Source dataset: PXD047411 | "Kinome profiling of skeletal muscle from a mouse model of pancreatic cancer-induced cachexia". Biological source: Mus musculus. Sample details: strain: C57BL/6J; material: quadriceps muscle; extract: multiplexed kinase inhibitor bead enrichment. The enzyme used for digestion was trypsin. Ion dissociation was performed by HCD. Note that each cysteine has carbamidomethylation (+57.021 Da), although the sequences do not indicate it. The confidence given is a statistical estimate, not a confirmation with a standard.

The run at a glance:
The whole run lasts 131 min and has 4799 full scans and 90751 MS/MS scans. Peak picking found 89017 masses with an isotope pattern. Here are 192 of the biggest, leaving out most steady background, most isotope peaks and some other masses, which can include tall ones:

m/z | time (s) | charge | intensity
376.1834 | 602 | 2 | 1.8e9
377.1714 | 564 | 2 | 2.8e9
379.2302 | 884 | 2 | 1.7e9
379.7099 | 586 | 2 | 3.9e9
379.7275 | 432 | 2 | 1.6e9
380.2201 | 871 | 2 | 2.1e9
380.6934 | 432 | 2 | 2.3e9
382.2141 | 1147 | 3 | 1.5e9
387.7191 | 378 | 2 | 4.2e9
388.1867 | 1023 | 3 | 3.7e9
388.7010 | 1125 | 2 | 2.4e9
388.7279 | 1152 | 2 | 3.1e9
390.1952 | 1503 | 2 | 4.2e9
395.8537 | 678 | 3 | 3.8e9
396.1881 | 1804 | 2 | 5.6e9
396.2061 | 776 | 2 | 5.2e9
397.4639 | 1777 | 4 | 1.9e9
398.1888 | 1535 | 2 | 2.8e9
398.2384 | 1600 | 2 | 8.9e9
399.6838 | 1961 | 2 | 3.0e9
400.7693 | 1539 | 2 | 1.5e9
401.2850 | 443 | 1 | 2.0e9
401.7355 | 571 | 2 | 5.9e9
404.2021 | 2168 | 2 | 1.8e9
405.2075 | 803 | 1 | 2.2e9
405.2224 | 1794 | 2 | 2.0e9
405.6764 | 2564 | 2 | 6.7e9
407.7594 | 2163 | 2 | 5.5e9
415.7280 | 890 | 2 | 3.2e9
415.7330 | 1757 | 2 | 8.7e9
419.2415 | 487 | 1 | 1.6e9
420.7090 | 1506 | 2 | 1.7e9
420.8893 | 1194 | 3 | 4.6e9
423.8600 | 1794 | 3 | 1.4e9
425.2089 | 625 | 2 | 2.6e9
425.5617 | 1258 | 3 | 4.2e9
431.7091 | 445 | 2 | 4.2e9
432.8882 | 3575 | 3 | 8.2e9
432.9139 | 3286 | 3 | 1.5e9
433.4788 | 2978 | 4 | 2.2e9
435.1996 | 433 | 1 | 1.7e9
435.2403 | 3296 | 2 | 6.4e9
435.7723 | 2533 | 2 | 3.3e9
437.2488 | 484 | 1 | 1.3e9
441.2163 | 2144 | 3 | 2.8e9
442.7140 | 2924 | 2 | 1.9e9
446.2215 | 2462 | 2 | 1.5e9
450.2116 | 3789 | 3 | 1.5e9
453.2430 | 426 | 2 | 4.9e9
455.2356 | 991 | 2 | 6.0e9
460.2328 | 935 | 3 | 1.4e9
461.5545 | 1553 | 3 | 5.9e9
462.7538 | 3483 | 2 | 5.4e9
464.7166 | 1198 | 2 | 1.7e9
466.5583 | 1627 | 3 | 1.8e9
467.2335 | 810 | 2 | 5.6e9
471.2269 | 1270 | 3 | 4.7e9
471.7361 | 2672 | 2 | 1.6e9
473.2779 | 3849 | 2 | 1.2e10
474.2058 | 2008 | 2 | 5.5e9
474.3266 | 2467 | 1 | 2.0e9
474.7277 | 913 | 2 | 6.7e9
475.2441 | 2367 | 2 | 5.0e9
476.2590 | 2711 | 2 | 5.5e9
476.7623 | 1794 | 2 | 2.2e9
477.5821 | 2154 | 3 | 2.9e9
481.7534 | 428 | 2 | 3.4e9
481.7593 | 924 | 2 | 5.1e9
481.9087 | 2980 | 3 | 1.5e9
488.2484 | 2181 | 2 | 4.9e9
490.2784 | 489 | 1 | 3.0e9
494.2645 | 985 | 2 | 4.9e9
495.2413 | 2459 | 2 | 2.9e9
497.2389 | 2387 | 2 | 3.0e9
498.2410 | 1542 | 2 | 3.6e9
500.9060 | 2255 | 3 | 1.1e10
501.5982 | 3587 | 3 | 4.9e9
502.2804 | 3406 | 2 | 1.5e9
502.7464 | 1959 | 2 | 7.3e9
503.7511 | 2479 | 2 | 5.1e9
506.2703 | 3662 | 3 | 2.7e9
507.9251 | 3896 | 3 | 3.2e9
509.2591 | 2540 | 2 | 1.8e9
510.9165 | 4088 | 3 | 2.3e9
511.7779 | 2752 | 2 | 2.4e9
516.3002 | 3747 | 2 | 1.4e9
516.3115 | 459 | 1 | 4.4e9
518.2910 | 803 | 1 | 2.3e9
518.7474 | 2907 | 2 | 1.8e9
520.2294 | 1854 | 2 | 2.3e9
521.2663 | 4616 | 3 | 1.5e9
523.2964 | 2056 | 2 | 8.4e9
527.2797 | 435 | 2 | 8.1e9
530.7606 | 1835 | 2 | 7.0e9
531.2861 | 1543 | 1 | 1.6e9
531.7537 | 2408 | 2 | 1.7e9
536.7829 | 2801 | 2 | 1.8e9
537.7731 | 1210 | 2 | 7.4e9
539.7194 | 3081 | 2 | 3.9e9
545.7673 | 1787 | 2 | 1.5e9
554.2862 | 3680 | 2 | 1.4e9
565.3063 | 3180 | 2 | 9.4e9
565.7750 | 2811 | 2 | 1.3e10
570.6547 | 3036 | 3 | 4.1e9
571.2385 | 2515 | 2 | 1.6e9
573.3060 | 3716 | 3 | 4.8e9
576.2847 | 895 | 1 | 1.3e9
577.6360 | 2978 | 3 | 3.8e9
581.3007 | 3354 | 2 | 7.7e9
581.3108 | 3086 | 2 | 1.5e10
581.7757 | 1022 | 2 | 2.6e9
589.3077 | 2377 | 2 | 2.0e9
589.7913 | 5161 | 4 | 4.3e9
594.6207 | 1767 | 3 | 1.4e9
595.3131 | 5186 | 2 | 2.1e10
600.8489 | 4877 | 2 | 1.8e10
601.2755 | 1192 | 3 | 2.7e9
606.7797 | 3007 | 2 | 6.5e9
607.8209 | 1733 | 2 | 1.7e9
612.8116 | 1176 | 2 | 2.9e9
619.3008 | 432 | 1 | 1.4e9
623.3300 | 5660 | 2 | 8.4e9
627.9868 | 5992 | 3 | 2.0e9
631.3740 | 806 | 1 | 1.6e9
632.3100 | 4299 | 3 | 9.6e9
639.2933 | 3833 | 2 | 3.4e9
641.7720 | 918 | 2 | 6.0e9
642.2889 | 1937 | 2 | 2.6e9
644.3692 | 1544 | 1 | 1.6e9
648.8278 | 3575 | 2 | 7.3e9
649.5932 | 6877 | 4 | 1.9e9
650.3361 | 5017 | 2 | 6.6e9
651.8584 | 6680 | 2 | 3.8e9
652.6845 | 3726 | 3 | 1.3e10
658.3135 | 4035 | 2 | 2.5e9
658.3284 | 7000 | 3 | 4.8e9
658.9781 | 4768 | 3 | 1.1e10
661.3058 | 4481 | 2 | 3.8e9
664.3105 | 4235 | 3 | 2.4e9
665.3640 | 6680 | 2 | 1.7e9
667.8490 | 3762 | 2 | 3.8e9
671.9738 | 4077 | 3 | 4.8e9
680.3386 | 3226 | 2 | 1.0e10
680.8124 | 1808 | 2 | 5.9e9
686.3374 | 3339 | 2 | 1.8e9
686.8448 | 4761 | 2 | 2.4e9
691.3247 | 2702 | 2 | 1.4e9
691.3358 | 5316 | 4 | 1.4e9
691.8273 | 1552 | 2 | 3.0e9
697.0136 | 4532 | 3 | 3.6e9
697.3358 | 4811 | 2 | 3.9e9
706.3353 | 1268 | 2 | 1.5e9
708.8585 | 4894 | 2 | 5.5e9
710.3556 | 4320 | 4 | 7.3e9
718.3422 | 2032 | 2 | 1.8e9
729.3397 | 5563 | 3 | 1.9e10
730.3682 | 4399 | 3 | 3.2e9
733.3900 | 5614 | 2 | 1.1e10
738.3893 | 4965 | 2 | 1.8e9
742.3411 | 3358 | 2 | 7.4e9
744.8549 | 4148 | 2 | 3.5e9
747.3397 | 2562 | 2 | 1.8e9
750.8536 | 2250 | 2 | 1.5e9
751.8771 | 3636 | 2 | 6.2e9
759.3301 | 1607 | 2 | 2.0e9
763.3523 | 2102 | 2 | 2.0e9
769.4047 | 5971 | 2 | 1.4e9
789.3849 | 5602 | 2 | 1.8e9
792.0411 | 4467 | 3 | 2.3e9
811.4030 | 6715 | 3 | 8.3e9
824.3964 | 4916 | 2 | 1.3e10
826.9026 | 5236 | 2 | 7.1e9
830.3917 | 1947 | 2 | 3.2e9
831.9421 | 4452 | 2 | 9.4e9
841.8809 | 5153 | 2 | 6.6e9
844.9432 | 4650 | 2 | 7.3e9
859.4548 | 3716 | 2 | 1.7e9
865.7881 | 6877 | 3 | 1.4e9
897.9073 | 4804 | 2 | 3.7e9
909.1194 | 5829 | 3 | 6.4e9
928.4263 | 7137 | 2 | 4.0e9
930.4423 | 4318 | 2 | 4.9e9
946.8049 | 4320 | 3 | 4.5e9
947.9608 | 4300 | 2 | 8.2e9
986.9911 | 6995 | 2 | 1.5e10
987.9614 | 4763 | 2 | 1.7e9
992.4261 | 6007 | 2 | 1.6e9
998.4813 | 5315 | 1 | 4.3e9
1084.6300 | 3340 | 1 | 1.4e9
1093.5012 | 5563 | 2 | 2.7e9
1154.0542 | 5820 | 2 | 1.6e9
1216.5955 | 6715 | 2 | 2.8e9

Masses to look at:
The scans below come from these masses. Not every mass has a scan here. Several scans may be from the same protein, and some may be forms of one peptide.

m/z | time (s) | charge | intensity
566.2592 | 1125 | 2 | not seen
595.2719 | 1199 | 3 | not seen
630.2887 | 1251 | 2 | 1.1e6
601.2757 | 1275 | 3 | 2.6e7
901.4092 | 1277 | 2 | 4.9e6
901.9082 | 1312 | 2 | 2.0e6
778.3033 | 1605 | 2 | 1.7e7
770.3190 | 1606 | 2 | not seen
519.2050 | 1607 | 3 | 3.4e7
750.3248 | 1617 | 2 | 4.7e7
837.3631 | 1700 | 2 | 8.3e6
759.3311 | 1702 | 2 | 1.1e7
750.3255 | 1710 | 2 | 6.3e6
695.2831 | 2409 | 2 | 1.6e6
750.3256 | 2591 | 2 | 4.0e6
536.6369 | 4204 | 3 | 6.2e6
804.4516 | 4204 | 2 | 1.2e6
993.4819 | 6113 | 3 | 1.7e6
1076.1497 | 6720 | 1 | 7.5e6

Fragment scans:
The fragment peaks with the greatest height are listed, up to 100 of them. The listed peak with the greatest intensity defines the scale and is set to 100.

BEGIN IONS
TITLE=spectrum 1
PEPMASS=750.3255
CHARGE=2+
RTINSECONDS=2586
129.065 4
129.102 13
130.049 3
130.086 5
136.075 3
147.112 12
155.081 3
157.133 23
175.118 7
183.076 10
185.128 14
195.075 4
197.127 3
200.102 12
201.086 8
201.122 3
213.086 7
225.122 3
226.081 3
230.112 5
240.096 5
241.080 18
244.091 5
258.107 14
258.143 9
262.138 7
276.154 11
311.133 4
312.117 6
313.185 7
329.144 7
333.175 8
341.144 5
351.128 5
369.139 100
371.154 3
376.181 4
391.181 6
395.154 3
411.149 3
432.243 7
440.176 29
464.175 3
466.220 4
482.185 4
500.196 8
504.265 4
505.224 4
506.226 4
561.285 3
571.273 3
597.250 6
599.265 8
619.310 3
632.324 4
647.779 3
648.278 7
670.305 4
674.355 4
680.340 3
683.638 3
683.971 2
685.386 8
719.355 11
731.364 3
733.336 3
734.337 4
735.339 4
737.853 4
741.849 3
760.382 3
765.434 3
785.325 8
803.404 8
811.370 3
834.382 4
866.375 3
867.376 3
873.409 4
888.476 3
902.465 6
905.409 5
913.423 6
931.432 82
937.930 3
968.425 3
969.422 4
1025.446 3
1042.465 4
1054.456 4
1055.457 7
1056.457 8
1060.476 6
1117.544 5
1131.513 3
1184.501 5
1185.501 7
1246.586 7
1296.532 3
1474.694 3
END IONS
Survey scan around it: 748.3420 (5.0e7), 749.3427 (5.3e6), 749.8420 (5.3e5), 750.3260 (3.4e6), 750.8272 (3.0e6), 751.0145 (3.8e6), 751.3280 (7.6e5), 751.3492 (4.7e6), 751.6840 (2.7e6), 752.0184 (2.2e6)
Matched peaks: 147.112 is y1 +K, 262.138 is y2 +D, 333.175 is y3 +A, 432.243 is y4 +V, 561.285 is y5 +E, 719.355 is y7 +GT, 834.382 is y8 +D, 931.432 is y9 +P, 466.220 is y9 2+, 1060.476 is y10 +E, 1131.513 is y11 +A, 241.080 is b2 +EE[-18.0106], 369.139 is b3 +Q, 440.176 is b4 +A, 129.102 is y1-H2O, 130.086 is y1-NH3, 913.423 is y9-H2O, 1042.465 is y10-H2O, 351.128 is b3-H2O, 213.086 is a2, 341.144 is a3, 183.076 is int. AE-H2O, 200.102 is int. QA, 201.086 is int. AE, 240.096 is int. E[-18.0106]Q, 311.133 is int. E[-18.0106]QA, 329.144 is int. QAE, 371.154 is int. PDGT, 500.196 is int. PDGTE, 599.265 is int. PDGTEV
Sequences that fit:
- EE[-18.0106]QAEPDGTEVADK (toss-up, 50%)
- E[-18.0106]EQAEPDGTEVADK (long shot, 35%)
Too few site-determining ions to place the modification firmly.
From: Myosin-4 (Myh4, Q5SX39) (or a close relative)

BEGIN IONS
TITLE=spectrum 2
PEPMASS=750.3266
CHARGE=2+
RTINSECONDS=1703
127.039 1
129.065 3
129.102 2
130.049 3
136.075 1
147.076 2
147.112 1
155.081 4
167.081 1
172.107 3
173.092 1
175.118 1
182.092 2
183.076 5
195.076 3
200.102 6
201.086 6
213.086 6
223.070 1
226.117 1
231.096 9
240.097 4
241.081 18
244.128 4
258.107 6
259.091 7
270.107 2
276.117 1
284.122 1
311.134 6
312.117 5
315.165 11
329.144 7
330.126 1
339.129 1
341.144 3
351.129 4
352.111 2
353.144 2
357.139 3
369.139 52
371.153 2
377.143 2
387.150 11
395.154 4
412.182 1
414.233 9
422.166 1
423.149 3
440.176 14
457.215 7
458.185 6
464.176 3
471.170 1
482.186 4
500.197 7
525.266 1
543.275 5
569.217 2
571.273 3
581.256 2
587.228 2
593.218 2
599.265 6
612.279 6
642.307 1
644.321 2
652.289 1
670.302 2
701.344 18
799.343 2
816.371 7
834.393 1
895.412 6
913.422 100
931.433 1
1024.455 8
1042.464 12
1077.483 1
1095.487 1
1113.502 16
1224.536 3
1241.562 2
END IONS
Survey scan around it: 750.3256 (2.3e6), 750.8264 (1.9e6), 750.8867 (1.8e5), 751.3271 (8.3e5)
Matched peaks: 147.112 is y1 +K, 244.128 is y2 +D[-18.0106], 315.165 is y3 +A, 414.233 is y4 +V, 543.275 is y5 +E, 644.321 is y6 +T, 701.344 is y7 +G, 816.371 is y8 +D, 913.422 is y9 +P, 457.215 is y9 2+, 1042.464 is y10 +E, 1113.502 is y11 +A, 1241.562 is y12 +Q, 259.091 is b2 +EE, 387.150 is b3 +Q, 458.185 is b4 +A, 587.228 is b5 +E, 129.102 is y1-H2O, 226.117 is y2-H2O, 525.266 is y5-H2O, 799.343 is y8-NH3, 895.412 is y9-H2O, 1024.455 is y10-H2O, 1095.487 is y11-H2O, 1224.536 is y12-NH3, 612.279 is y12-H2O 2+, 241.081 is b2-H2O, 369.139 is b3-H2O, 440.176 is b4-H2O, 569.217 is b5-H2O, 231.096 is a2, 172.107 is int. QA-CO, 173.092 is int. AE-CO, 183.076 is int. AE-H2O, 200.102 is int. QA, 201.086 is int. AE, 213.086 is int. PD, 240.097 is int. EQ-H2O, 258.107 is int. EQ, 270.107 is int. PDG, 311.134 is int. EQA-H2O, 329.144 is int. EQA, 371.153 is int. PDGT, 500.197 is int. PDGTE, 599.265 is int. PDGTEV
Sequences that fit:
- EEQAEPDGTEVAD[-18.0106]K (very likely, 90%)
From: Myosin-4 (Myh4, Q5SX39) (or a close relative)

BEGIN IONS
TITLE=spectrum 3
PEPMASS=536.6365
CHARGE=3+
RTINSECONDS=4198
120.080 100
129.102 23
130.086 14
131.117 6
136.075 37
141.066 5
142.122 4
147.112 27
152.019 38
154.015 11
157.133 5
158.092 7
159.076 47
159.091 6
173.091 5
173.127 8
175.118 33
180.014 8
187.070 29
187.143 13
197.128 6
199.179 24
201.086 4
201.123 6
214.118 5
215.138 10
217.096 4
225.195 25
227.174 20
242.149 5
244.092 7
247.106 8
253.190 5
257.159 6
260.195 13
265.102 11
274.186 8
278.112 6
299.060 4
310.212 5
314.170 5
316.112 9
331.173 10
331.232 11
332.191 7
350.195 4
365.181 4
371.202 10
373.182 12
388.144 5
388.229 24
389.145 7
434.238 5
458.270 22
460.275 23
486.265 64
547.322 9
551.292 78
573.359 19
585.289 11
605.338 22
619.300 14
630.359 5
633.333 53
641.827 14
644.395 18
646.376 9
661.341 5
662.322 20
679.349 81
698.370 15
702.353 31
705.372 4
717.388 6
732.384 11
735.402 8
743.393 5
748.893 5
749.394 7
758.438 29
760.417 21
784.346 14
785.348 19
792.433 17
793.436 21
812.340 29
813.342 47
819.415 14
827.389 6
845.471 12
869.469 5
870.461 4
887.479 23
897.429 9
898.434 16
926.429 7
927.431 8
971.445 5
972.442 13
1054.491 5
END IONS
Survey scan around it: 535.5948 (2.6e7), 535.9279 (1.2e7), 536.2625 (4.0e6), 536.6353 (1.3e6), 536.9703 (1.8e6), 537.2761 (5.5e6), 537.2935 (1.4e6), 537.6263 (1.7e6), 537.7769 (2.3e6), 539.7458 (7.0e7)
Matched peaks: 147.112 is y1 +K, 260.195 is y2 +L, 187.143 is y3 2+ +L, 646.376 is y6 +SAD, 760.417 is y7 +N, 434.238 is b4, 547.322 is b5 +L, 735.402 is b7 +TS, 129.102 is y1-H2O, 130.086 is y1-NH3, 743.393 is y7-NH3, 630.359 is b6-H2O, 717.388 is b7-H2O, 136.075 is Y immonium
Sequences that fit:
- KAAYLTSLNSADLLK (very likely, 90%)
From: Myosin-4 (Myh4, Q5SX39)

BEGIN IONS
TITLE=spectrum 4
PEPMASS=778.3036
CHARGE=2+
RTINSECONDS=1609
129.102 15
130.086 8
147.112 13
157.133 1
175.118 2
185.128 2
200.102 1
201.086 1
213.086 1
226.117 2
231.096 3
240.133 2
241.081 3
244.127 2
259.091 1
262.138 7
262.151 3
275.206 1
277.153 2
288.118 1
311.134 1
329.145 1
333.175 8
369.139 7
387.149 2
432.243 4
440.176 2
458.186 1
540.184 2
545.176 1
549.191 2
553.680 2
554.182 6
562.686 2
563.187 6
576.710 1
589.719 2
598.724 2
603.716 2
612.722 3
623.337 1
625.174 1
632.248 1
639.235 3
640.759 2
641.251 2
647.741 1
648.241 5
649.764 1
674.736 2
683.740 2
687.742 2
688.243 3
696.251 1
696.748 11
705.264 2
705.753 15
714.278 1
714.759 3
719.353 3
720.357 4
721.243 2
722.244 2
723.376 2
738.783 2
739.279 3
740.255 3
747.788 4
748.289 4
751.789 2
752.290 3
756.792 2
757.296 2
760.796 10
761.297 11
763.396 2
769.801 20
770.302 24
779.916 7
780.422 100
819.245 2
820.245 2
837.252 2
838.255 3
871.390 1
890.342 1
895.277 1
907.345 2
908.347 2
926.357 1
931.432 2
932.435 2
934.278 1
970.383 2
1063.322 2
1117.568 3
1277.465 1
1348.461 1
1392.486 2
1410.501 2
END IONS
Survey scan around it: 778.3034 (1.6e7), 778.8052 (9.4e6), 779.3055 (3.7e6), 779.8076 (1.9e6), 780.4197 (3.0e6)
Against scan 2, the neutral mass is about 55.95 Da heavier. Recurring here: that scan's b2, b3, b4 and y1.
Matched peaks: 147.112 is y1 +K, 262.138 is y2 +D, 333.175 is y3 +A, 432.243 is y4 +V, 719.353 is y7 +GTE, 931.432 is y9 +PD, 259.091 is b2 +EE, 387.149 is b3 +Q, 458.186 is b4 +A, 625.174 is b5 +E[+37.9469], 837.252 is b7 +PD, 129.102 is y1-H2O, 130.086 is y1-NH3, 244.127 is y2-H2O, 705.264 is y13-NH3 2+, 241.081 is b2-H2O, 369.139 is b3-H2O, 440.176 is b4-H2O, 819.245 is b7-H2O, 231.096 is a2, 288.118 is int. GTE, 311.134 is int. EQA-H2O, 329.145 is int. EQA, 932.435 is y9 M+1
Sequences that fit:
- EEQAEPDGTEVADK, carrying a calcium ion in place of two protons (+37.947 Da) at an undetermined site (very likely, 90%)
From: Myosin-4 (Myh4, Q5SX39) (or a close relative)

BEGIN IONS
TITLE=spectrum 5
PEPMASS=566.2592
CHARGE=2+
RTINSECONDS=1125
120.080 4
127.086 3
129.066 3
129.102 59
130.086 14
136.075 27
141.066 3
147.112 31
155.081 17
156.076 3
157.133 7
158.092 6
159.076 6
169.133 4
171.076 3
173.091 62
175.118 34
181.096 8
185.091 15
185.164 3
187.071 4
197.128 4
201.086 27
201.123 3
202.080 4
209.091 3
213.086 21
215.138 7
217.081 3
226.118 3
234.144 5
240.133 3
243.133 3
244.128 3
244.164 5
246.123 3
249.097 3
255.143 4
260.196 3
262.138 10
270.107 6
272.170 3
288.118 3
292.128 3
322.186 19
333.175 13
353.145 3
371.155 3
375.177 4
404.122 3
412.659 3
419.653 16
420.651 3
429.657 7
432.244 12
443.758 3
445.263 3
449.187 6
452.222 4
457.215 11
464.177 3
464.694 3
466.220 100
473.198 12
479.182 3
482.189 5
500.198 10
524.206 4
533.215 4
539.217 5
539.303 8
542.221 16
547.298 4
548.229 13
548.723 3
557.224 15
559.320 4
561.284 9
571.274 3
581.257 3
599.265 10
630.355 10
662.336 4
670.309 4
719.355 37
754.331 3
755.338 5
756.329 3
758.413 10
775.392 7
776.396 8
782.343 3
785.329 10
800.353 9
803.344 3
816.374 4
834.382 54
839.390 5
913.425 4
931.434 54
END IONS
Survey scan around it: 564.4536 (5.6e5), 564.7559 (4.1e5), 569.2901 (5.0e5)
Against scan 4, the neutral mass is about 424.09 Da lighter. Shared peaks include scan 4's y1, y2, y3, y4, y7 and y9. Shifted by that mass: scan 4's b5 to 201.086 (b2 here).
Matched peaks: 147.112 is y1 +K, 262.138 is y2 +D, 333.175 is y3 +A, 432.244 is y4 +V, 561.284 is y5 +E, 662.336 is y6 +T, 719.355 is y7 +G, 834.382 is y8 +D, 931.434 is y9 +P, 466.220 is y9 2+, 201.086 is b2 +AE, 129.102 is y1-H2O, 130.086 is y1-NH3, 244.128 is y2-H2O, 816.374 is y8-H2O, 913.425 is y9-H2O, 457.215 is y9-H2O 2+, 173.091 is a2, 141.066 is int. GT-H2O, 159.076 is int. GT, 185.091 is int. PD-CO, 187.071 is int. AD, 213.086 is int. PD, 270.107 is int. PDG, 288.118 is int. GTE, 371.155 is int. PDGT, 500.198 is int. PDGTE, 599.265 is int. PDGTEV
Sequences that fit:
- AEPDGTEVADK (near certain, 99%)
From: Myosin-4 (Myh4, Q5SX39) (or a close relative)

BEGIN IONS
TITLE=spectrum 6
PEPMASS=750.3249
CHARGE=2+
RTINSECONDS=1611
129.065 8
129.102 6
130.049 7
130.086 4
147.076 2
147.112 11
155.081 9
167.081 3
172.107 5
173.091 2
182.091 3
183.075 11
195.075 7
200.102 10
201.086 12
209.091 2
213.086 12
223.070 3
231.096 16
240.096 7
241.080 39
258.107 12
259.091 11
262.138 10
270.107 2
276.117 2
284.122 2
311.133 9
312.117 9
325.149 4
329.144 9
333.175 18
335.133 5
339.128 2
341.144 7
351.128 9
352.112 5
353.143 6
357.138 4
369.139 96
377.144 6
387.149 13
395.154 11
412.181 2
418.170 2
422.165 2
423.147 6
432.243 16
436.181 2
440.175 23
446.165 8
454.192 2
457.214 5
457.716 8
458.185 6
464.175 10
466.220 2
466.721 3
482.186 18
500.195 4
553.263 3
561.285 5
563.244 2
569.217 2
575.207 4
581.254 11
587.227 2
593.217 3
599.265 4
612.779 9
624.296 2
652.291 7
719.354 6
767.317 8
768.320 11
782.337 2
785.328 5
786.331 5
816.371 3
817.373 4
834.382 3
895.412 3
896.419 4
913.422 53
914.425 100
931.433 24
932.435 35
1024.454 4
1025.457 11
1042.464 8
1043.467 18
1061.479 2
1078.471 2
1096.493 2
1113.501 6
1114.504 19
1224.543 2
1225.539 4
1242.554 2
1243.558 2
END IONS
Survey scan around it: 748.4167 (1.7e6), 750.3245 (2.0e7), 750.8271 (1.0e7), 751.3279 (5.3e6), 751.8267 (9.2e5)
Matched peaks: -
Sequences that fit: unidentified

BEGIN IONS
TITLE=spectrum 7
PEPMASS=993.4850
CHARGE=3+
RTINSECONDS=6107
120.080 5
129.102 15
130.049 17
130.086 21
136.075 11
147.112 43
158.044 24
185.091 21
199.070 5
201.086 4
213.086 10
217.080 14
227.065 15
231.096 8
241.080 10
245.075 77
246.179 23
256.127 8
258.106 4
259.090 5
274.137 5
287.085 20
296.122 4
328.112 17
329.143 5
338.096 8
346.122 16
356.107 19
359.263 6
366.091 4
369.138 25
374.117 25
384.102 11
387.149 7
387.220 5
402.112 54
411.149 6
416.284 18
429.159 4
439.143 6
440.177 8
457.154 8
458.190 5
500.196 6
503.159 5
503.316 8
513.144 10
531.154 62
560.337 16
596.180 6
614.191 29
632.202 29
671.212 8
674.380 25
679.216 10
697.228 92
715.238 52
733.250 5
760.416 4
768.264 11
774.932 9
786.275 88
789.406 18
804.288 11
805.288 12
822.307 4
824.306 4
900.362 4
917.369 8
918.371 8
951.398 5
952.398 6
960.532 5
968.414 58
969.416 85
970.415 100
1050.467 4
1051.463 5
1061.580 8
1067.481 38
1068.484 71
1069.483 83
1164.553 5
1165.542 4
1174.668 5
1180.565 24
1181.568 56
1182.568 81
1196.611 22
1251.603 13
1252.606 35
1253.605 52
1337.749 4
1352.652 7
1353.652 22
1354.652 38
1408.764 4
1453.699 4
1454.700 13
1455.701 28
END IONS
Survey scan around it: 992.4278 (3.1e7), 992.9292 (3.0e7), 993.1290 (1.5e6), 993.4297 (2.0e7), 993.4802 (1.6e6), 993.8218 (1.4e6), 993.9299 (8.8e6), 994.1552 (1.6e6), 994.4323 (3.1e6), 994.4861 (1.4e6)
Against scan 4, this peptide measures about 1422.84 Da heavier. Recurring here: scan 4's b2, b3, b4 and y1.
Matched peaks: 147.112 is y1 +K, 760.416 is y7, 960.532 is y9 +SL, 1061.580 is y10 +T, 1174.668 is y11 +L, 1408.764 is y13 +AY, 1196.611 is y23 2+, 259.090 is b2 +EE, 387.149 is b3 +Q, 458.190 is b4 +A, 129.102 is y1-H2O, 130.086 is y1-NH3, 241.080 is b2-H2O, 369.138 is b3-H2O, 440.177 is b4-H2O, 231.096 is a2, 136.075 is Y immonium
Sequences that fit:
- EEQAEPDGTEVADKAAYLTSLNSADLLK (very likely, 90%)
From: Myosin-4 (Myh4, Q5SX39)

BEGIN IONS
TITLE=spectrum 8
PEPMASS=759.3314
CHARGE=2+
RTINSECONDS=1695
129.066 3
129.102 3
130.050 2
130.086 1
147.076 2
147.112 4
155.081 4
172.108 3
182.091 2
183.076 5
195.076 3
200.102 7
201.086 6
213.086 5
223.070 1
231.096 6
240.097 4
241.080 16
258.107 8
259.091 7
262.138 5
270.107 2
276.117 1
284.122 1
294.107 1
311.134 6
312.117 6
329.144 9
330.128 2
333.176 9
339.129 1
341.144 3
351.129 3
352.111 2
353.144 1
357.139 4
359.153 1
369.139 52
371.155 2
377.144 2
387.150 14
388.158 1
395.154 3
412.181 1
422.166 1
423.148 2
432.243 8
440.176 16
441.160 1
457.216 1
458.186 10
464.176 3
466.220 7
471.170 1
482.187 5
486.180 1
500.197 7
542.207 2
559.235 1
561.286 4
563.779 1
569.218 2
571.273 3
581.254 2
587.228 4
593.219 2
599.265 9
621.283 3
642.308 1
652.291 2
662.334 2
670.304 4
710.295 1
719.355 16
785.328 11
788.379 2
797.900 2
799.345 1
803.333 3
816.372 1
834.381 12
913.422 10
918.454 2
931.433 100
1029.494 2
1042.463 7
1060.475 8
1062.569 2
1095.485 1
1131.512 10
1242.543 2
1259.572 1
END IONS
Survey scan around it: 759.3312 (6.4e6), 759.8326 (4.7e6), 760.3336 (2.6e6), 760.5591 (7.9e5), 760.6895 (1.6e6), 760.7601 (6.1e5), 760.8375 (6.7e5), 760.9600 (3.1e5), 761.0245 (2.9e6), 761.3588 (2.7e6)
Compared with scan 2, this peptide measures about 18.01 Da heavier. Recurring here: scan 2's b2, b3, b4, b5 and y1. Moved by the same mass: that scan's y2 to 262.138, y3 to 333.176, y4 to 432.243, y5 to 561.286, y6 to 662.334.
Matched peaks: 147.112 is y1 +K, 262.138 is y2 +D, 333.176 is y3 +A, 432.243 is y4 +V, 561.286 is y5 +E, 662.334 is y6 +T, 719.355 is y7 +G, 834.381 is y8 +D, 931.433 is y9 +P, 466.220 is y9 2+, 1060.475 is y10 +E, 1131.512 is y11 +A, 1259.572 is y12 +Q, 259.091 is b2 +EE, 387.150 is b3 +Q, 458.186 is b4 +A, 587.228 is b5 +E, 129.102 is y1-H2O, 130.086 is y1-NH3, 816.372 is y8-H2O, 913.422 is y9-H2O, 457.216 is y9-H2O 2+, 1042.463 is y10-H2O, 1242.543 is y12-NH3, 621.283 is y12-H2O 2+, 241.080 is b2-H2O, 369.139 is b3-H2O, 440.176 is b4-H2O, 441.160 is b4-NH3, 569.218 is b5-H2O, 231.096 is a2, 359.153 is a3, 559.235 is a5, 172.108 is int. QA-CO, 183.076 is int. AE-H2O, 200.102 is int. QA, 201.086 is int. AE, 213.086 is int. PD, 240.097 is int. EQ-H2O, 258.107 is int. EQ, 270.107 is int. PDG, 311.134 is int. EQA-H2O, 329.144 is int. EQA, 371.155 is int. PDGT, 500.197 is int. PDGTE, 599.265 is int. PDGTEV
Sequences that fit:
- EEQAEPDGTEVADK (near certain, 99%)
From: Myosin-4 (Myh4, Q5SX39) (or a close relative)

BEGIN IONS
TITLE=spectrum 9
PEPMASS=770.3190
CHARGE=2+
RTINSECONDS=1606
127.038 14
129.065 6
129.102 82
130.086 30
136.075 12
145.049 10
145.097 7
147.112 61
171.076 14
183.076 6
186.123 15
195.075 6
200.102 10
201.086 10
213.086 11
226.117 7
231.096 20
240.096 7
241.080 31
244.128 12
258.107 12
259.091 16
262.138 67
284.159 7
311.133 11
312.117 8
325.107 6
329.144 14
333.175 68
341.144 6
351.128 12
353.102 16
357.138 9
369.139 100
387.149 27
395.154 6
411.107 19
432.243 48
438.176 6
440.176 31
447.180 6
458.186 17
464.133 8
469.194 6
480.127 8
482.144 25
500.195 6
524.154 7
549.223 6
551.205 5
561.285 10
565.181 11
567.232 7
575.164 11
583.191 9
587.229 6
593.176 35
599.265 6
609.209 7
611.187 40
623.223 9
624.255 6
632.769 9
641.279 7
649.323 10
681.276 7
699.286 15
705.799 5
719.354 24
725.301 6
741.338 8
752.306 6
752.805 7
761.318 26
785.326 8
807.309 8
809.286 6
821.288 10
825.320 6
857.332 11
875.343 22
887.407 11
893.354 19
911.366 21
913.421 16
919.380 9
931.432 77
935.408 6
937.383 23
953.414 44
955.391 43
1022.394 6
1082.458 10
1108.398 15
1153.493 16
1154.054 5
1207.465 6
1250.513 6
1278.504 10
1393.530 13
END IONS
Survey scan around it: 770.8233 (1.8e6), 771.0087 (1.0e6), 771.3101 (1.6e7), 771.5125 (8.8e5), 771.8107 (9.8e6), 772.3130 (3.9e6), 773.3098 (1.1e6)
Against scan 8, the neutral mass is about 21.98 Da heavier. The peaks in common include scan 8's b4, y1, y2, y3, y4, y5, y7 and y9. Moved by the same mass: scan 8's b5 to 609.209, y10 to 1082.458, y11 to 1153.493.
Matched peaks: 147.112 is y1 +K, 262.138 is y2 +D, 333.175 is y3 +A, 432.243 is y4 +V, 561.285 is y5 +E, 719.354 is y7 +GT, 931.432 is y9 +PD, 1082.458 is y10 +E[+21.9819], 1153.493 is y11 +A, 641.279 is y12 2+ +Q, 705.799 is y13 2+ +E, 259.091 is b2 +EE, 387.149 is b3 +Q, 458.186 is b4 +A, 609.209 is b5 +E[+21.9819], 821.288 is b7 +PD, 1108.398 is b10 +GTE, 1207.465 is b11 +V, 1278.504 is b12 +A, 1393.530 is b13 +D, 129.102 is y1-H2O, 130.086 is y1-NH3, 244.128 is y2-H2O, 913.421 is y9-H2O, 632.769 is y12-NH3 2+, 241.080 is b2-H2O, 369.139 is b3-H2O, 440.176 is b4-H2O, 231.096 is a2, 1250.513 is a12, 761.318 is parent-H2O 2+, 200.102 is int. QA, 213.086 is int. PD, 240.096 is int. EQ-H2O, 258.107 is int. EQ, 311.133 is int. EQA-H2O, 329.144 is int. EQA, 351.128 is int. QAE[+21.9819], 500.195 is int. PDGTE, 599.265 is int. PDGTEV
Sequences that fit:
- EEQAEPDGTEVADK and a sodium ion in place of a proton (+21.982 Da), position not fixed by the fragments (very likely, 90%)
From: Myosin-4 (Myh4, Q5SX39) (or a close relative)

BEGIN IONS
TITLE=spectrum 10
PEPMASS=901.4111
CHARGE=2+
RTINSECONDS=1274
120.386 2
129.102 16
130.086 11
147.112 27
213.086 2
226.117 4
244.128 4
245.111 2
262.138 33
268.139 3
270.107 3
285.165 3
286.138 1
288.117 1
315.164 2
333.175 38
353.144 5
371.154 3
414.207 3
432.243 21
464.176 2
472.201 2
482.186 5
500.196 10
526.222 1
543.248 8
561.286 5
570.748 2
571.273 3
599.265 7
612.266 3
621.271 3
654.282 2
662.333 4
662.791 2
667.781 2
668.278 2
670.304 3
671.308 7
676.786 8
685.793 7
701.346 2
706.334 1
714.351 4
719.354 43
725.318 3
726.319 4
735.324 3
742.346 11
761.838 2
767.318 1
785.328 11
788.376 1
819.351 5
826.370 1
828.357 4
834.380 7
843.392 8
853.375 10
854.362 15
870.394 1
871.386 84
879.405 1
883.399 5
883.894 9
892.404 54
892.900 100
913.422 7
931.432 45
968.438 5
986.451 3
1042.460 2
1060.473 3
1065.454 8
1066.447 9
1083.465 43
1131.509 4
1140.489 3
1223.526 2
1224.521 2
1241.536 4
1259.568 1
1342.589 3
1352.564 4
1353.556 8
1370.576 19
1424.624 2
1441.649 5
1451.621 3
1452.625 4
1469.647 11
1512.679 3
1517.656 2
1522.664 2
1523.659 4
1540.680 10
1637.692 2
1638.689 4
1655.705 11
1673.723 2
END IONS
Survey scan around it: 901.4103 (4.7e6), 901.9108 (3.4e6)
Against scan 8, this peptide measures about 284.16 Da heavier. Shared peaks include that scan's y5, y6, y7, y8, y9, y10, y11 and y12. Shifted by that mass: that scan's b2 to 543.248 (b4 here), b3 to 671.308 (b5 here), b4 to 742.346 (b6 here), b5 to 871.386 (b7 here).
Matched peaks: 147.112 is y1 +K, 262.138 is y2 +D, 333.175 is y3 +A, 432.243 is y4 +V, 561.286 is y5 +E, 662.333 is y6 +T, 719.354 is y7 +G, 834.380 is y8 +D, 931.432 is y9 +P, 1060.473 is y10 +E, 1131.509 is y11 +A, 1259.568 is y12 +Q, 1517.656 is y14 +EE, 285.165 is b2 +QR, 414.207 is b3 +E, 543.248 is b4 +E, 671.308 is b5 +Q, 742.346 is b6 +A, 871.386 is b7 +E, 968.438 is b8 +P, 1083.465 is b9 +D, 1140.489 is b10 +G, 570.748 is b10 2+, 1241.536 is b11 +T, 621.271 is b11 2+, 1370.576 is b12 +E, 685.793 is b12 2+, 1469.647 is b13 +V, 735.324 is b13 2+, 1540.680 is b14 +A, 1655.705 is b15 +D, 828.357 is b15 2+, 129.102 is y1-H2O, 130.086 is y1-NH3, 244.128 is y2-H2O, 245.111 is y2-NH3, 315.164 is y3-H2O, 701.346 is y7-H2O, 913.422 is y9-H2O, 1042.460 is y10-H2O, 268.139 is b2-NH3, 526.222 is b4-NH3, 654.282 is b5-NH3, 725.318 is b6-NH3, 853.375 is b7-H2O, 854.362 is b7-NH3, 1065.454 is b9-H2O, 1066.447 is b9-NH3, 1223.526 is b11-H2O, 612.266 is b11-H2O 2+, 1352.564 is b12-H2O, 1353.556 is b12-NH3, 676.786 is b12-H2O 2+, 1451.621 is b13-H2O, 1452.625 is b13-NH3, 726.319 is b13-H2O 2+, 1522.664 is b14-H2O, 1523.659 is b14-NH3, 761.838 is b14-H2O 2+, 1637.692 is b15-H2O, 1638.689 is b15-NH3, 819.351 is b15-H2O 2+, 714.351 is a6, 843.392 is a7, 1342.589 is a12, 1441.649 is a13, 1512.679 is a14, 892.404 is parent-H2O 2+, 892.900 is parent-NH3 2+, 213.086 is int. PD, 270.107 is int. PDG, 286.138 is int. VAD, 288.117 is int. GTE, 371.154 is int. PDGT, 500.196 is int. PDGTE, 599.265 is int. PDGTEV, 1224.521 is b11-H2O M+1
Sequences that fit:
- QREEQAEPDGTEVADK (near certain, 99%)
From: Myosin-4 (Myh4, Q5SX39) (or a close relative)

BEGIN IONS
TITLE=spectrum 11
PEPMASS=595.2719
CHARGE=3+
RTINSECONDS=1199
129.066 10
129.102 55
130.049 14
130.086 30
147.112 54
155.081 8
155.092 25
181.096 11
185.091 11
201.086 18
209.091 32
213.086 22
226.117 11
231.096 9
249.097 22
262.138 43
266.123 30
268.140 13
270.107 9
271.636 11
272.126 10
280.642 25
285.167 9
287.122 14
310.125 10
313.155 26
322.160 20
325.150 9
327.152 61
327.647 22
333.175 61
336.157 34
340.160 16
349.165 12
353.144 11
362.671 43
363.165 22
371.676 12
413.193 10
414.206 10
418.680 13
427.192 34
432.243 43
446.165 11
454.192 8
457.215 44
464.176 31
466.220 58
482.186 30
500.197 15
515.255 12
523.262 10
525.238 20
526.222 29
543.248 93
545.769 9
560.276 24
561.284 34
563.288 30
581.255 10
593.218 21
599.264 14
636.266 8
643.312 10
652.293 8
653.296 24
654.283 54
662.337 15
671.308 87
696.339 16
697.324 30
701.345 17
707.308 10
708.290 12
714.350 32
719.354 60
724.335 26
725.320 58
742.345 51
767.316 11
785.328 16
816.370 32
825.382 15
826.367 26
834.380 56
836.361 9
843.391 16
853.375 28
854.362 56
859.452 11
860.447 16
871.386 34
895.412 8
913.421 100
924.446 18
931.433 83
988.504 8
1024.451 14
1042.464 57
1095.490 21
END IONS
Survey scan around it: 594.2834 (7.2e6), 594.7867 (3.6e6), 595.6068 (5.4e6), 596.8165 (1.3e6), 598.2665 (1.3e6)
Against scan 10, this peptide measures about 18.01 Da lighter. Recurring here: scan 10's b7, y1, y2, y3, y4, y5, y6 and y7. Moved by the same mass: that scan's y8 to 816.370, y9 to 913.421, y10 to 1042.464.
Matched peaks: 147.112 is y1 +K, 262.138 is y2 +D, 333.175 is y3 +A, 432.243 is y4 +V, 561.284 is y5 +E, 662.337 is y6 +T, 719.354 is y7 +G, 816.370 is y8 +D[-18.0106], 913.421 is y9 +P, 457.215 is y9 2+, 1042.464 is y10 +E, 285.167 is b2 +QR, 414.206 is b3 +E, 543.248 is b4 +E, 272.126 is b4 2+, 671.308 is b5 +Q, 336.157 is b5 2+, 742.345 is b6 +A, 371.676 is b6 2+, 871.386 is b7 +E, 129.102 is y1-H2O, 130.086 is y1-NH3, 701.345 is y7-H2O, 895.412 is y9-H2O, 1024.451 is y10-H2O, 1095.490 is y11-H2O, 268.140 is b2-NH3, 525.238 is b4-H2O, 526.222 is b4-NH3, 653.296 is b5-H2O, 654.283 is b5-NH3, 327.152 is b5-H2O 2+, 327.647 is b5-NH3 2+, 724.335 is b6-H2O, 725.320 is b6-NH3, 362.671 is b6-H2O 2+, 363.165 is b6-NH3 2+, 853.375 is b7-H2O, 854.362 is b7-NH3, 427.192 is b7-H2O 2+, 515.255 is a4, 643.312 is a5, 714.350 is a6, 843.391 is a7, 201.086 is int. AE, 213.086 is int. TE-H2O, 231.096 is int. TE, 353.144 is int. PD[-18.0106]GT, 482.186 is int. PD[-18.0106]GTE, 581.255 is int. PD[-18.0106]GTEV
Sequences that fit:
- QREEQAEPD[-18.0106]GTEVADK (likely, 75%)
- QREEQAE[-18.0106]PDGTEVADK (long shot, 5%)
Too few site-determining ions to place the modification firmly.
From: Myosin-4 (Myh4, Q5SX39) (or a close relative)

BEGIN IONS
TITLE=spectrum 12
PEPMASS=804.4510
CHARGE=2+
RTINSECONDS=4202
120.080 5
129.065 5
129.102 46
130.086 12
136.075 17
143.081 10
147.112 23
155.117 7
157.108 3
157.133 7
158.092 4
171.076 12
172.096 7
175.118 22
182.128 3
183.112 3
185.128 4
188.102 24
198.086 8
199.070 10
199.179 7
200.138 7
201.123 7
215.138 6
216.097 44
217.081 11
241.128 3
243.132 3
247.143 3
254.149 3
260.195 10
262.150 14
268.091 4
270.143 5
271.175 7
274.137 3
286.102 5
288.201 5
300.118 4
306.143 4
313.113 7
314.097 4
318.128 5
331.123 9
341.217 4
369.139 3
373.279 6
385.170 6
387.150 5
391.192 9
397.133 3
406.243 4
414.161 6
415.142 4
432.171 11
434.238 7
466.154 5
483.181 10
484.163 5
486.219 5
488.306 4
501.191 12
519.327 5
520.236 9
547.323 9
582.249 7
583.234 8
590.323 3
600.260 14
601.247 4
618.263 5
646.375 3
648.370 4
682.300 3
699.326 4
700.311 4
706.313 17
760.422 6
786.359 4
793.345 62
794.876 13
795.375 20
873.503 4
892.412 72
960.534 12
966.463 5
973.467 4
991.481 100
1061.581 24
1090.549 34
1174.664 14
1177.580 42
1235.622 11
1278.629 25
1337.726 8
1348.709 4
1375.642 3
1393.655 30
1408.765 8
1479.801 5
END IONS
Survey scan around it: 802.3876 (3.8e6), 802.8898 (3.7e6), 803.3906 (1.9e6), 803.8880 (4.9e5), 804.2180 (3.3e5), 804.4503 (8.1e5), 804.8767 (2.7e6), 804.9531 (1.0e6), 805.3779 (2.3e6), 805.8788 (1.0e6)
The same neutral mass as scan 3, in a different charge state and at about the same time. The peaks in common include that scan's b4, b5, y1, y2, y6 and y7.
Matched peaks: 147.112 is y1 +K, 260.195 is y2 +L, 373.279 is y3 +L, 488.306 is y4 +D, 646.375 is y6 +SA, 760.422 is y7 +N, 873.503 is y8 +L, 960.534 is y9 +S, 1061.581 is y10 +T, 1174.664 is y11 +L, 1337.726 is y12 +Y, 1408.765 is y13 +A, 1479.801 is y14 +A, 200.138 is b2 +KA, 271.175 is b3 +A, 434.238 is b4 +Y, 547.323 is b5 +L, 648.370 is b6 +T, 1235.622 is b12, 1348.709 is b13 +L, 129.102 is y1-H2O, 130.086 is y1-NH3, 182.128 is b2-H2O, 183.112 is b2-NH3, 254.149 is b3-NH3, 406.243 is a4, 519.327 is a5, 136.075 is Y immonium
Sequences that fit:
- KAAYLTSLNSADLLK (near certain, 99%)
From: Myosin-4 (Myh4, Q5SX39)

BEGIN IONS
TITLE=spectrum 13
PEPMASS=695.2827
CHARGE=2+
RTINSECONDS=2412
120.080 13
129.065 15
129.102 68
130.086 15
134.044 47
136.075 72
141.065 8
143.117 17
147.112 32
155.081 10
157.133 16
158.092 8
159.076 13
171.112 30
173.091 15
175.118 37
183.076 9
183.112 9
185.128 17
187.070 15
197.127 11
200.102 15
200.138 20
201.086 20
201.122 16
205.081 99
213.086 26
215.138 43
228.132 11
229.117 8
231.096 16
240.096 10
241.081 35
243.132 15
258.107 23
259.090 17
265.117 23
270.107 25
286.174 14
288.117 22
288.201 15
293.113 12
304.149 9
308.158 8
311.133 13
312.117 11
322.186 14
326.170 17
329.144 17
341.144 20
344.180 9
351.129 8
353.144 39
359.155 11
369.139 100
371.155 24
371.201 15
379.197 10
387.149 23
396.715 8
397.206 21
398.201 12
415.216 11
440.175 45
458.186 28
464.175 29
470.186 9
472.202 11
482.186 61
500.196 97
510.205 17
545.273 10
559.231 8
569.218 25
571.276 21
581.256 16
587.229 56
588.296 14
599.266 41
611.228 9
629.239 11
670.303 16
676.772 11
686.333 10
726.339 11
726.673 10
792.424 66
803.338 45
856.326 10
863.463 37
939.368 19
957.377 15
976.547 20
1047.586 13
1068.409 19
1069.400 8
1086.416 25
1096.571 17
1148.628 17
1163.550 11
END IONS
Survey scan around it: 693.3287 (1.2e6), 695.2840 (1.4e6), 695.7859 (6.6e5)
Compared with scan 8, this peptide measures about 128.10 Da lighter. Recurring here: that scan's b2, b3, b4 and b5. Shifted by that mass: that scan's y2 to 134.044 (y1 here), y3 to 205.081 (y2 here), y4 to 304.149 (y3 here), y9 to 803.338 (y8 here).
Matched peaks: 134.044 is y1 +D, 205.081 is y2 +A, 304.149 is y3 +V, 803.338 is y8, 259.090 is b2 +EE, 387.149 is b3 +Q, 458.186 is b4 +A, 587.229 is b5 +E, 856.326 is b8 +PDG, 957.377 is b9 +T, 1086.416 is b10 +E, 187.070 is y2-H2O, 241.081 is b2-H2O, 369.139 is b3-H2O, 440.175 is b4-H2O, 569.218 is b5-H2O, 939.368 is b9-H2O, 1068.409 is b10-H2O, 1069.400 is b10-NH3, 231.096 is a2, 359.155 is a3, 559.231 is a5, 270.107 is int. PDG, 288.117 is int. GTE, 311.133 is int. EQA-H2O, 329.144 is int. EQA, 371.155 is int. PDGT, 500.196 is int. PDGTE, 599.266 is int. PDGTEV
Sequences that fit:
- EEQAEPDGTEVAD (near certain, 99%)
From: Myosin-4 (Myh4, Q5SX39) (or a close relative)

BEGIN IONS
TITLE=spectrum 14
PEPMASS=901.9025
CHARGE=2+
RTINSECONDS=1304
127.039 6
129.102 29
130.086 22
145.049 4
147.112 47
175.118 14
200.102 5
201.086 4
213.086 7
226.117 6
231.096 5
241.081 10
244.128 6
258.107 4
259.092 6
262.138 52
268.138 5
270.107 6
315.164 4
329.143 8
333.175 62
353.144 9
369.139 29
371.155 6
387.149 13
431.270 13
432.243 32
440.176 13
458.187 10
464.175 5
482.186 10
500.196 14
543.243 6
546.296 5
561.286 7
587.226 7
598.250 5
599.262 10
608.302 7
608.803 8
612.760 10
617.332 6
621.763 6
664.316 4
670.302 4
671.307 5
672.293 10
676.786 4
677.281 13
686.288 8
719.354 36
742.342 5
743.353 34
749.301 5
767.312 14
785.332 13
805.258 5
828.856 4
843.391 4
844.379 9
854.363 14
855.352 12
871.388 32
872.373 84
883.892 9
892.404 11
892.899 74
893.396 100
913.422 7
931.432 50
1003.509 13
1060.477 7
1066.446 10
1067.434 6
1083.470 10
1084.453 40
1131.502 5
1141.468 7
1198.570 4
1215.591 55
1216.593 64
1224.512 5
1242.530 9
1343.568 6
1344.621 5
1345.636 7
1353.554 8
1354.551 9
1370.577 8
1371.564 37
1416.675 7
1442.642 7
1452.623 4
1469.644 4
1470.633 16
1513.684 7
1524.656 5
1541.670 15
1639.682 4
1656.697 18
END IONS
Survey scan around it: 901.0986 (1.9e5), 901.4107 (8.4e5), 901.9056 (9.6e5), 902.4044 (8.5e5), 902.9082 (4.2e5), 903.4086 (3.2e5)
Compared with scan 10, the neutral mass is about 0.98 Da heavier. Shared peaks include scan 10's y2, y3, y4, y5, y7, y9, y10 and y11. Shifted by that mass: scan 10's b5 to 672.293, b7 to 872.373, b9 to 1084.453, b10 to 1141.468, b11 to 1242.530.
Matched peaks: 147.112 is y1 +K, 262.138 is y2 +D, 333.175 is y3 +A, 432.243 is y4 +V, 561.286 is y5 +E, 719.354 is y7 +GT, 931.432 is y9 +PD, 1060.477 is y10 +E, 1131.502 is y11 +A, 543.243 is b4, 672.293 is b5 +Q[+0.9840], 872.373 is b7 +AE, 1084.453 is b9 +PD, 1141.468 is b10 +G, 1242.530 is b11 +T, 621.763 is b11 2+, 1371.564 is b12 +E, 686.288 is b12 2+, 1470.633 is b13 +V, 1541.670 is b14 +A, 1656.697 is b15 +D, 828.856 is b15 2+, 129.102 is y1-H2O, 130.086 is y1-NH3, 244.128 is y2-H2O, 315.164 is y3-H2O, 913.422 is y9-H2O, 268.138 is b2-NH3, 854.363 is b7-H2O, 855.352 is b7-NH3, 1066.446 is b9-H2O, 1067.434 is b9-NH3, 1224.512 is b11-H2O, 612.760 is b11-H2O 2+, 1353.554 is b12-H2O, 1354.551 is b12-NH3, 677.281 is b12-H2O 2+, 1452.623 is b13-H2O, 1524.656 is b14-NH3, 1639.682 is b15-NH3, 844.379 is a7, 1343.568 is a12, 1442.642 is a13, 892.899 is parent-H2O 2+, 893.396 is parent-NH3 2+, 201.086 is int. Q[+0.9840]A, 213.086 is int. PD, 231.096 is int. TE, 241.081 is int. EE-H2O, 259.092 is int. EE, 270.107 is int. PDG, 371.155 is int. PDGT, 500.196 is int. PDGTE, 599.262 is int. PDGTEV
Sequences that fit:
- QREEQ[+0.9840]AEPDGTEVADK (near certain, 98%)
From: Myosin-4 (Myh4, Q5SX39) (or a close relative)

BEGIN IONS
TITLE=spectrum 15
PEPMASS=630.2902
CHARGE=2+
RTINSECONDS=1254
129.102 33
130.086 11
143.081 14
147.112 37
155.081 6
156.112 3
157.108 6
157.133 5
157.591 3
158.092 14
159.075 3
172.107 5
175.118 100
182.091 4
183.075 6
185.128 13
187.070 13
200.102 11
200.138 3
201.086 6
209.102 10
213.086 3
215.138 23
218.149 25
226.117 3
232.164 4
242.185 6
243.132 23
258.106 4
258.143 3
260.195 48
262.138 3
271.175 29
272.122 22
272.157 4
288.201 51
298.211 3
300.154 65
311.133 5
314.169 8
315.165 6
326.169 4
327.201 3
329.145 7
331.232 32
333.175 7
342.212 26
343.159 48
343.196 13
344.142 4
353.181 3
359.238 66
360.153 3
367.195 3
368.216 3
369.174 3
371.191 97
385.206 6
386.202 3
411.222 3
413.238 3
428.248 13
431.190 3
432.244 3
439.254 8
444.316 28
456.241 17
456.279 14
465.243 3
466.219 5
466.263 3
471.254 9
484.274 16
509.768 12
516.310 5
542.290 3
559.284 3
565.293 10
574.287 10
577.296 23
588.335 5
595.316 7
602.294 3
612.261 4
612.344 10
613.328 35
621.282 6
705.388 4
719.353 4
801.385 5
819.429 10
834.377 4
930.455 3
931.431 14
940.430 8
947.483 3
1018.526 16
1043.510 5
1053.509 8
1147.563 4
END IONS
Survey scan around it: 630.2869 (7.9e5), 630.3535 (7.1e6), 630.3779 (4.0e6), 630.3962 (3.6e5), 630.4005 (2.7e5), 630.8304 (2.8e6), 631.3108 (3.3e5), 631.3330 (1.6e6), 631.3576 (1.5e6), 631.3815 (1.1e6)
Relative to scan 5, the neutral mass is about 128.06 Da heavier. The peaks in common include that scan's y1, y2, y3, y4, y7, y8, y9 and y9 2+. Shifted by that mass: scan 5's b2 to 329.145 (b3 here).
Matched peaks: 147.112 is y1 +K, 262.138 is y2 +D, 333.175 is y3 +A, 432.244 is y4 +V, 719.353 is y7 +GTE, 834.377 is y8 +D, 931.431 is y9 +P, 466.219 is y9 2+, 200.102 is b2 +QA, 329.145 is b3 +E, 129.102 is y1-H2O, 130.086 is y1-NH3, 315.165 is y3-H2O, 182.091 is b2-H2O, 183.075 is b2-NH3, 311.133 is b3-H2O, 172.107 is a2, 621.282 is parent-H2O 2+
Sequences that fit:
- QAEPDGTEVADK (very likely, 90%)
From: Myosin-4 (Myh4, Q5SX39) (or a close relative)

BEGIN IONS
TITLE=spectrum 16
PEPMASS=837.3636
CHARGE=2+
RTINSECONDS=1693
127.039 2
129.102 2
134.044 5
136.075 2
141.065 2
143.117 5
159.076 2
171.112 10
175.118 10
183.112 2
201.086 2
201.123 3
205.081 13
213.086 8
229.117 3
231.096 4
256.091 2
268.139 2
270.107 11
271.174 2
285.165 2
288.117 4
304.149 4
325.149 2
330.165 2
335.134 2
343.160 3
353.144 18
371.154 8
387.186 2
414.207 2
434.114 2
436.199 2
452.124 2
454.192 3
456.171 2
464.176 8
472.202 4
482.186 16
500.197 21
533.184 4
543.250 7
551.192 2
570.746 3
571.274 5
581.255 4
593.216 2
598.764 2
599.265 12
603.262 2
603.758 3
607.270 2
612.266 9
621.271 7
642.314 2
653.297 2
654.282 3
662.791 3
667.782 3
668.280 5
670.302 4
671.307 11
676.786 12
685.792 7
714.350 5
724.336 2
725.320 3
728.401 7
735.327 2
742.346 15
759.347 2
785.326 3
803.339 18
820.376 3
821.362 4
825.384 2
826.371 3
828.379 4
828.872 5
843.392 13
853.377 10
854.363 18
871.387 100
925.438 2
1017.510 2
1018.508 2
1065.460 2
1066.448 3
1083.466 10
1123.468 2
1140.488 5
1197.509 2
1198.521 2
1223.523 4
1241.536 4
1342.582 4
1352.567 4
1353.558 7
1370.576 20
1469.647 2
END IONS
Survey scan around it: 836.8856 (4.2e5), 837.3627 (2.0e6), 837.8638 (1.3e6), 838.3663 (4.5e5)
Relative to scan 10, the neutral mass is about 128.10 Da lighter. Shared peaks include that scan's b10, b10 2+, b11, b11 2+, b12, b12 2+, b13 and b13 2+. Moved by the same mass: that scan's y2 to 134.044 (y1 here), y3 to 205.081 (y2 here), y4 to 304.149 (y3 here), y9 to 803.339 (y8 here).
Matched peaks: 134.044 is y1 +D, 205.081 is y2 +A, 304.149 is y3 +V, 803.339 is y8, 285.165 is b2 +QR, 414.207 is b3 +E, 543.250 is b4 +E, 671.307 is b5 +Q, 742.346 is b6 +A, 871.387 is b7 +E, 436.199 is b7 2+, 1083.466 is b9 +PD, 1140.488 is b10 +G, 570.746 is b10 2+, 1241.536 is b11 +T, 621.271 is b11 2+, 1370.576 is b12 +E, 685.792 is b12 2+, 1469.647 is b13 +V, 735.327 is b13 2+, 785.326 is y8-H2O, 268.139 is b2-NH3, 653.297 is b5-H2O, 654.282 is b5-NH3, 724.336 is b6-H2O, 725.320 is b6-NH3, 853.377 is b7-H2O, 854.363 is b7-NH3, 1065.460 is b9-H2O, 1066.448 is b9-NH3, 1123.468 is b10-NH3, 1223.523 is b11-H2O, 612.266 is b11-H2O 2+, 1352.567 is b12-H2O, 1353.558 is b12-NH3, 676.786 is b12-H2O 2+, 714.350 is a6, 843.392 is a7, 1342.582 is a12, 141.065 is int. GT-H2O, 143.117 is int. VA-CO, 159.076 is int. GT, 171.112 is int. VA, 201.086 is int. AE, 201.123 is int. EV-CO, 213.086 is int. PD, 229.117 is int. EV, 231.096 is int. TE, 270.107 is int. PDG, 288.117 is int. GTE, 330.165 is int. TEV, 371.154 is int. PDGT, 387.186 is int. GTEV, 500.197 is int. PDGTE, 599.265 is int. PDGTEV
Sequences that fit:
- QREEQAEPDGTEVAD (near certain, 99%)
From: Myosin-4 (Myh4, Q5SX39) (or a close relative)

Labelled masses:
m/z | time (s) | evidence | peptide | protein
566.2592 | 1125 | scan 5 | AEPDGTEVADK | Myh4 (or a close relative)
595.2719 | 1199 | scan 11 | QREEQAEPD[-18.0106]GTEVADK (site uncertain) | Myh4 (or a close relative)
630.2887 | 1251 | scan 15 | QAEPDGTEVADK | Myh4 (or a close relative)
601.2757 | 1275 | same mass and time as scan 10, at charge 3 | QREEQAEPDGTEVADK | Myh4 (or a close relative)
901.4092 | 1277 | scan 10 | QREEQAEPDGTEVADK | Myh4 (or a close relative)
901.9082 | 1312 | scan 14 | QREEQ[+0.9840]AEPDGTEVADK | Myh4 (or a close relative)
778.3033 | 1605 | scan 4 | EEQAEPDGTEVADK and a calcium ion in place of two protons (+37.947 Da), position not fixed by the fragments | Myh4 (or a close relative)
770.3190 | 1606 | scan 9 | EEQAEPDGTEVADK with a sodium ion in place of a proton (+21.982 Da) (unlocalised) | Myh4 (or a close relative)
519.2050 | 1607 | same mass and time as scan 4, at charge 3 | EEQAEPDGTEVADK with a calcium ion in place of two protons (+37.947 Da) (unlocalised) | Myh4 (or a close relative)
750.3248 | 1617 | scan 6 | unknown | -
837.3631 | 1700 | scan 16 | QREEQAEPDGTEVAD | Myh4 (or a close relative)
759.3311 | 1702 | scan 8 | EEQAEPDGTEVADK | Myh4 (or a close relative)
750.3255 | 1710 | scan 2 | EEQAEPDGTEVAD[-18.0106]K | Myh4 (or a close relative)
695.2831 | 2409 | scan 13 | EEQAEPDGTEVAD | Myh4 (or a close relative)
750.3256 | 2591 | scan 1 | EE[-18.0106]QAEPDGTEVADK (site uncertain) | Myh4 (or a close relative)
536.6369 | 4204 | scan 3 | KAAYLTSLNSADLLK | Myh4
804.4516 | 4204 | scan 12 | KAAYLTSLNSADLLK | Myh4
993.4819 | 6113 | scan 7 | EEQAEPDGTEVADKAAYLTSLNSADLLK | Myh4
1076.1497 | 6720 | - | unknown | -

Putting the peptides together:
- Scans 1, 2, 3, 4, 5, 7, 8, 9, 10, 11, 12, 13, 14, 15 and 16: 8 peptides of Myosin-4 (Myh4, Q5SX39). These scans cover residues 371-400 of its 1939 residues. 6 of the peptides could also come from a close relative.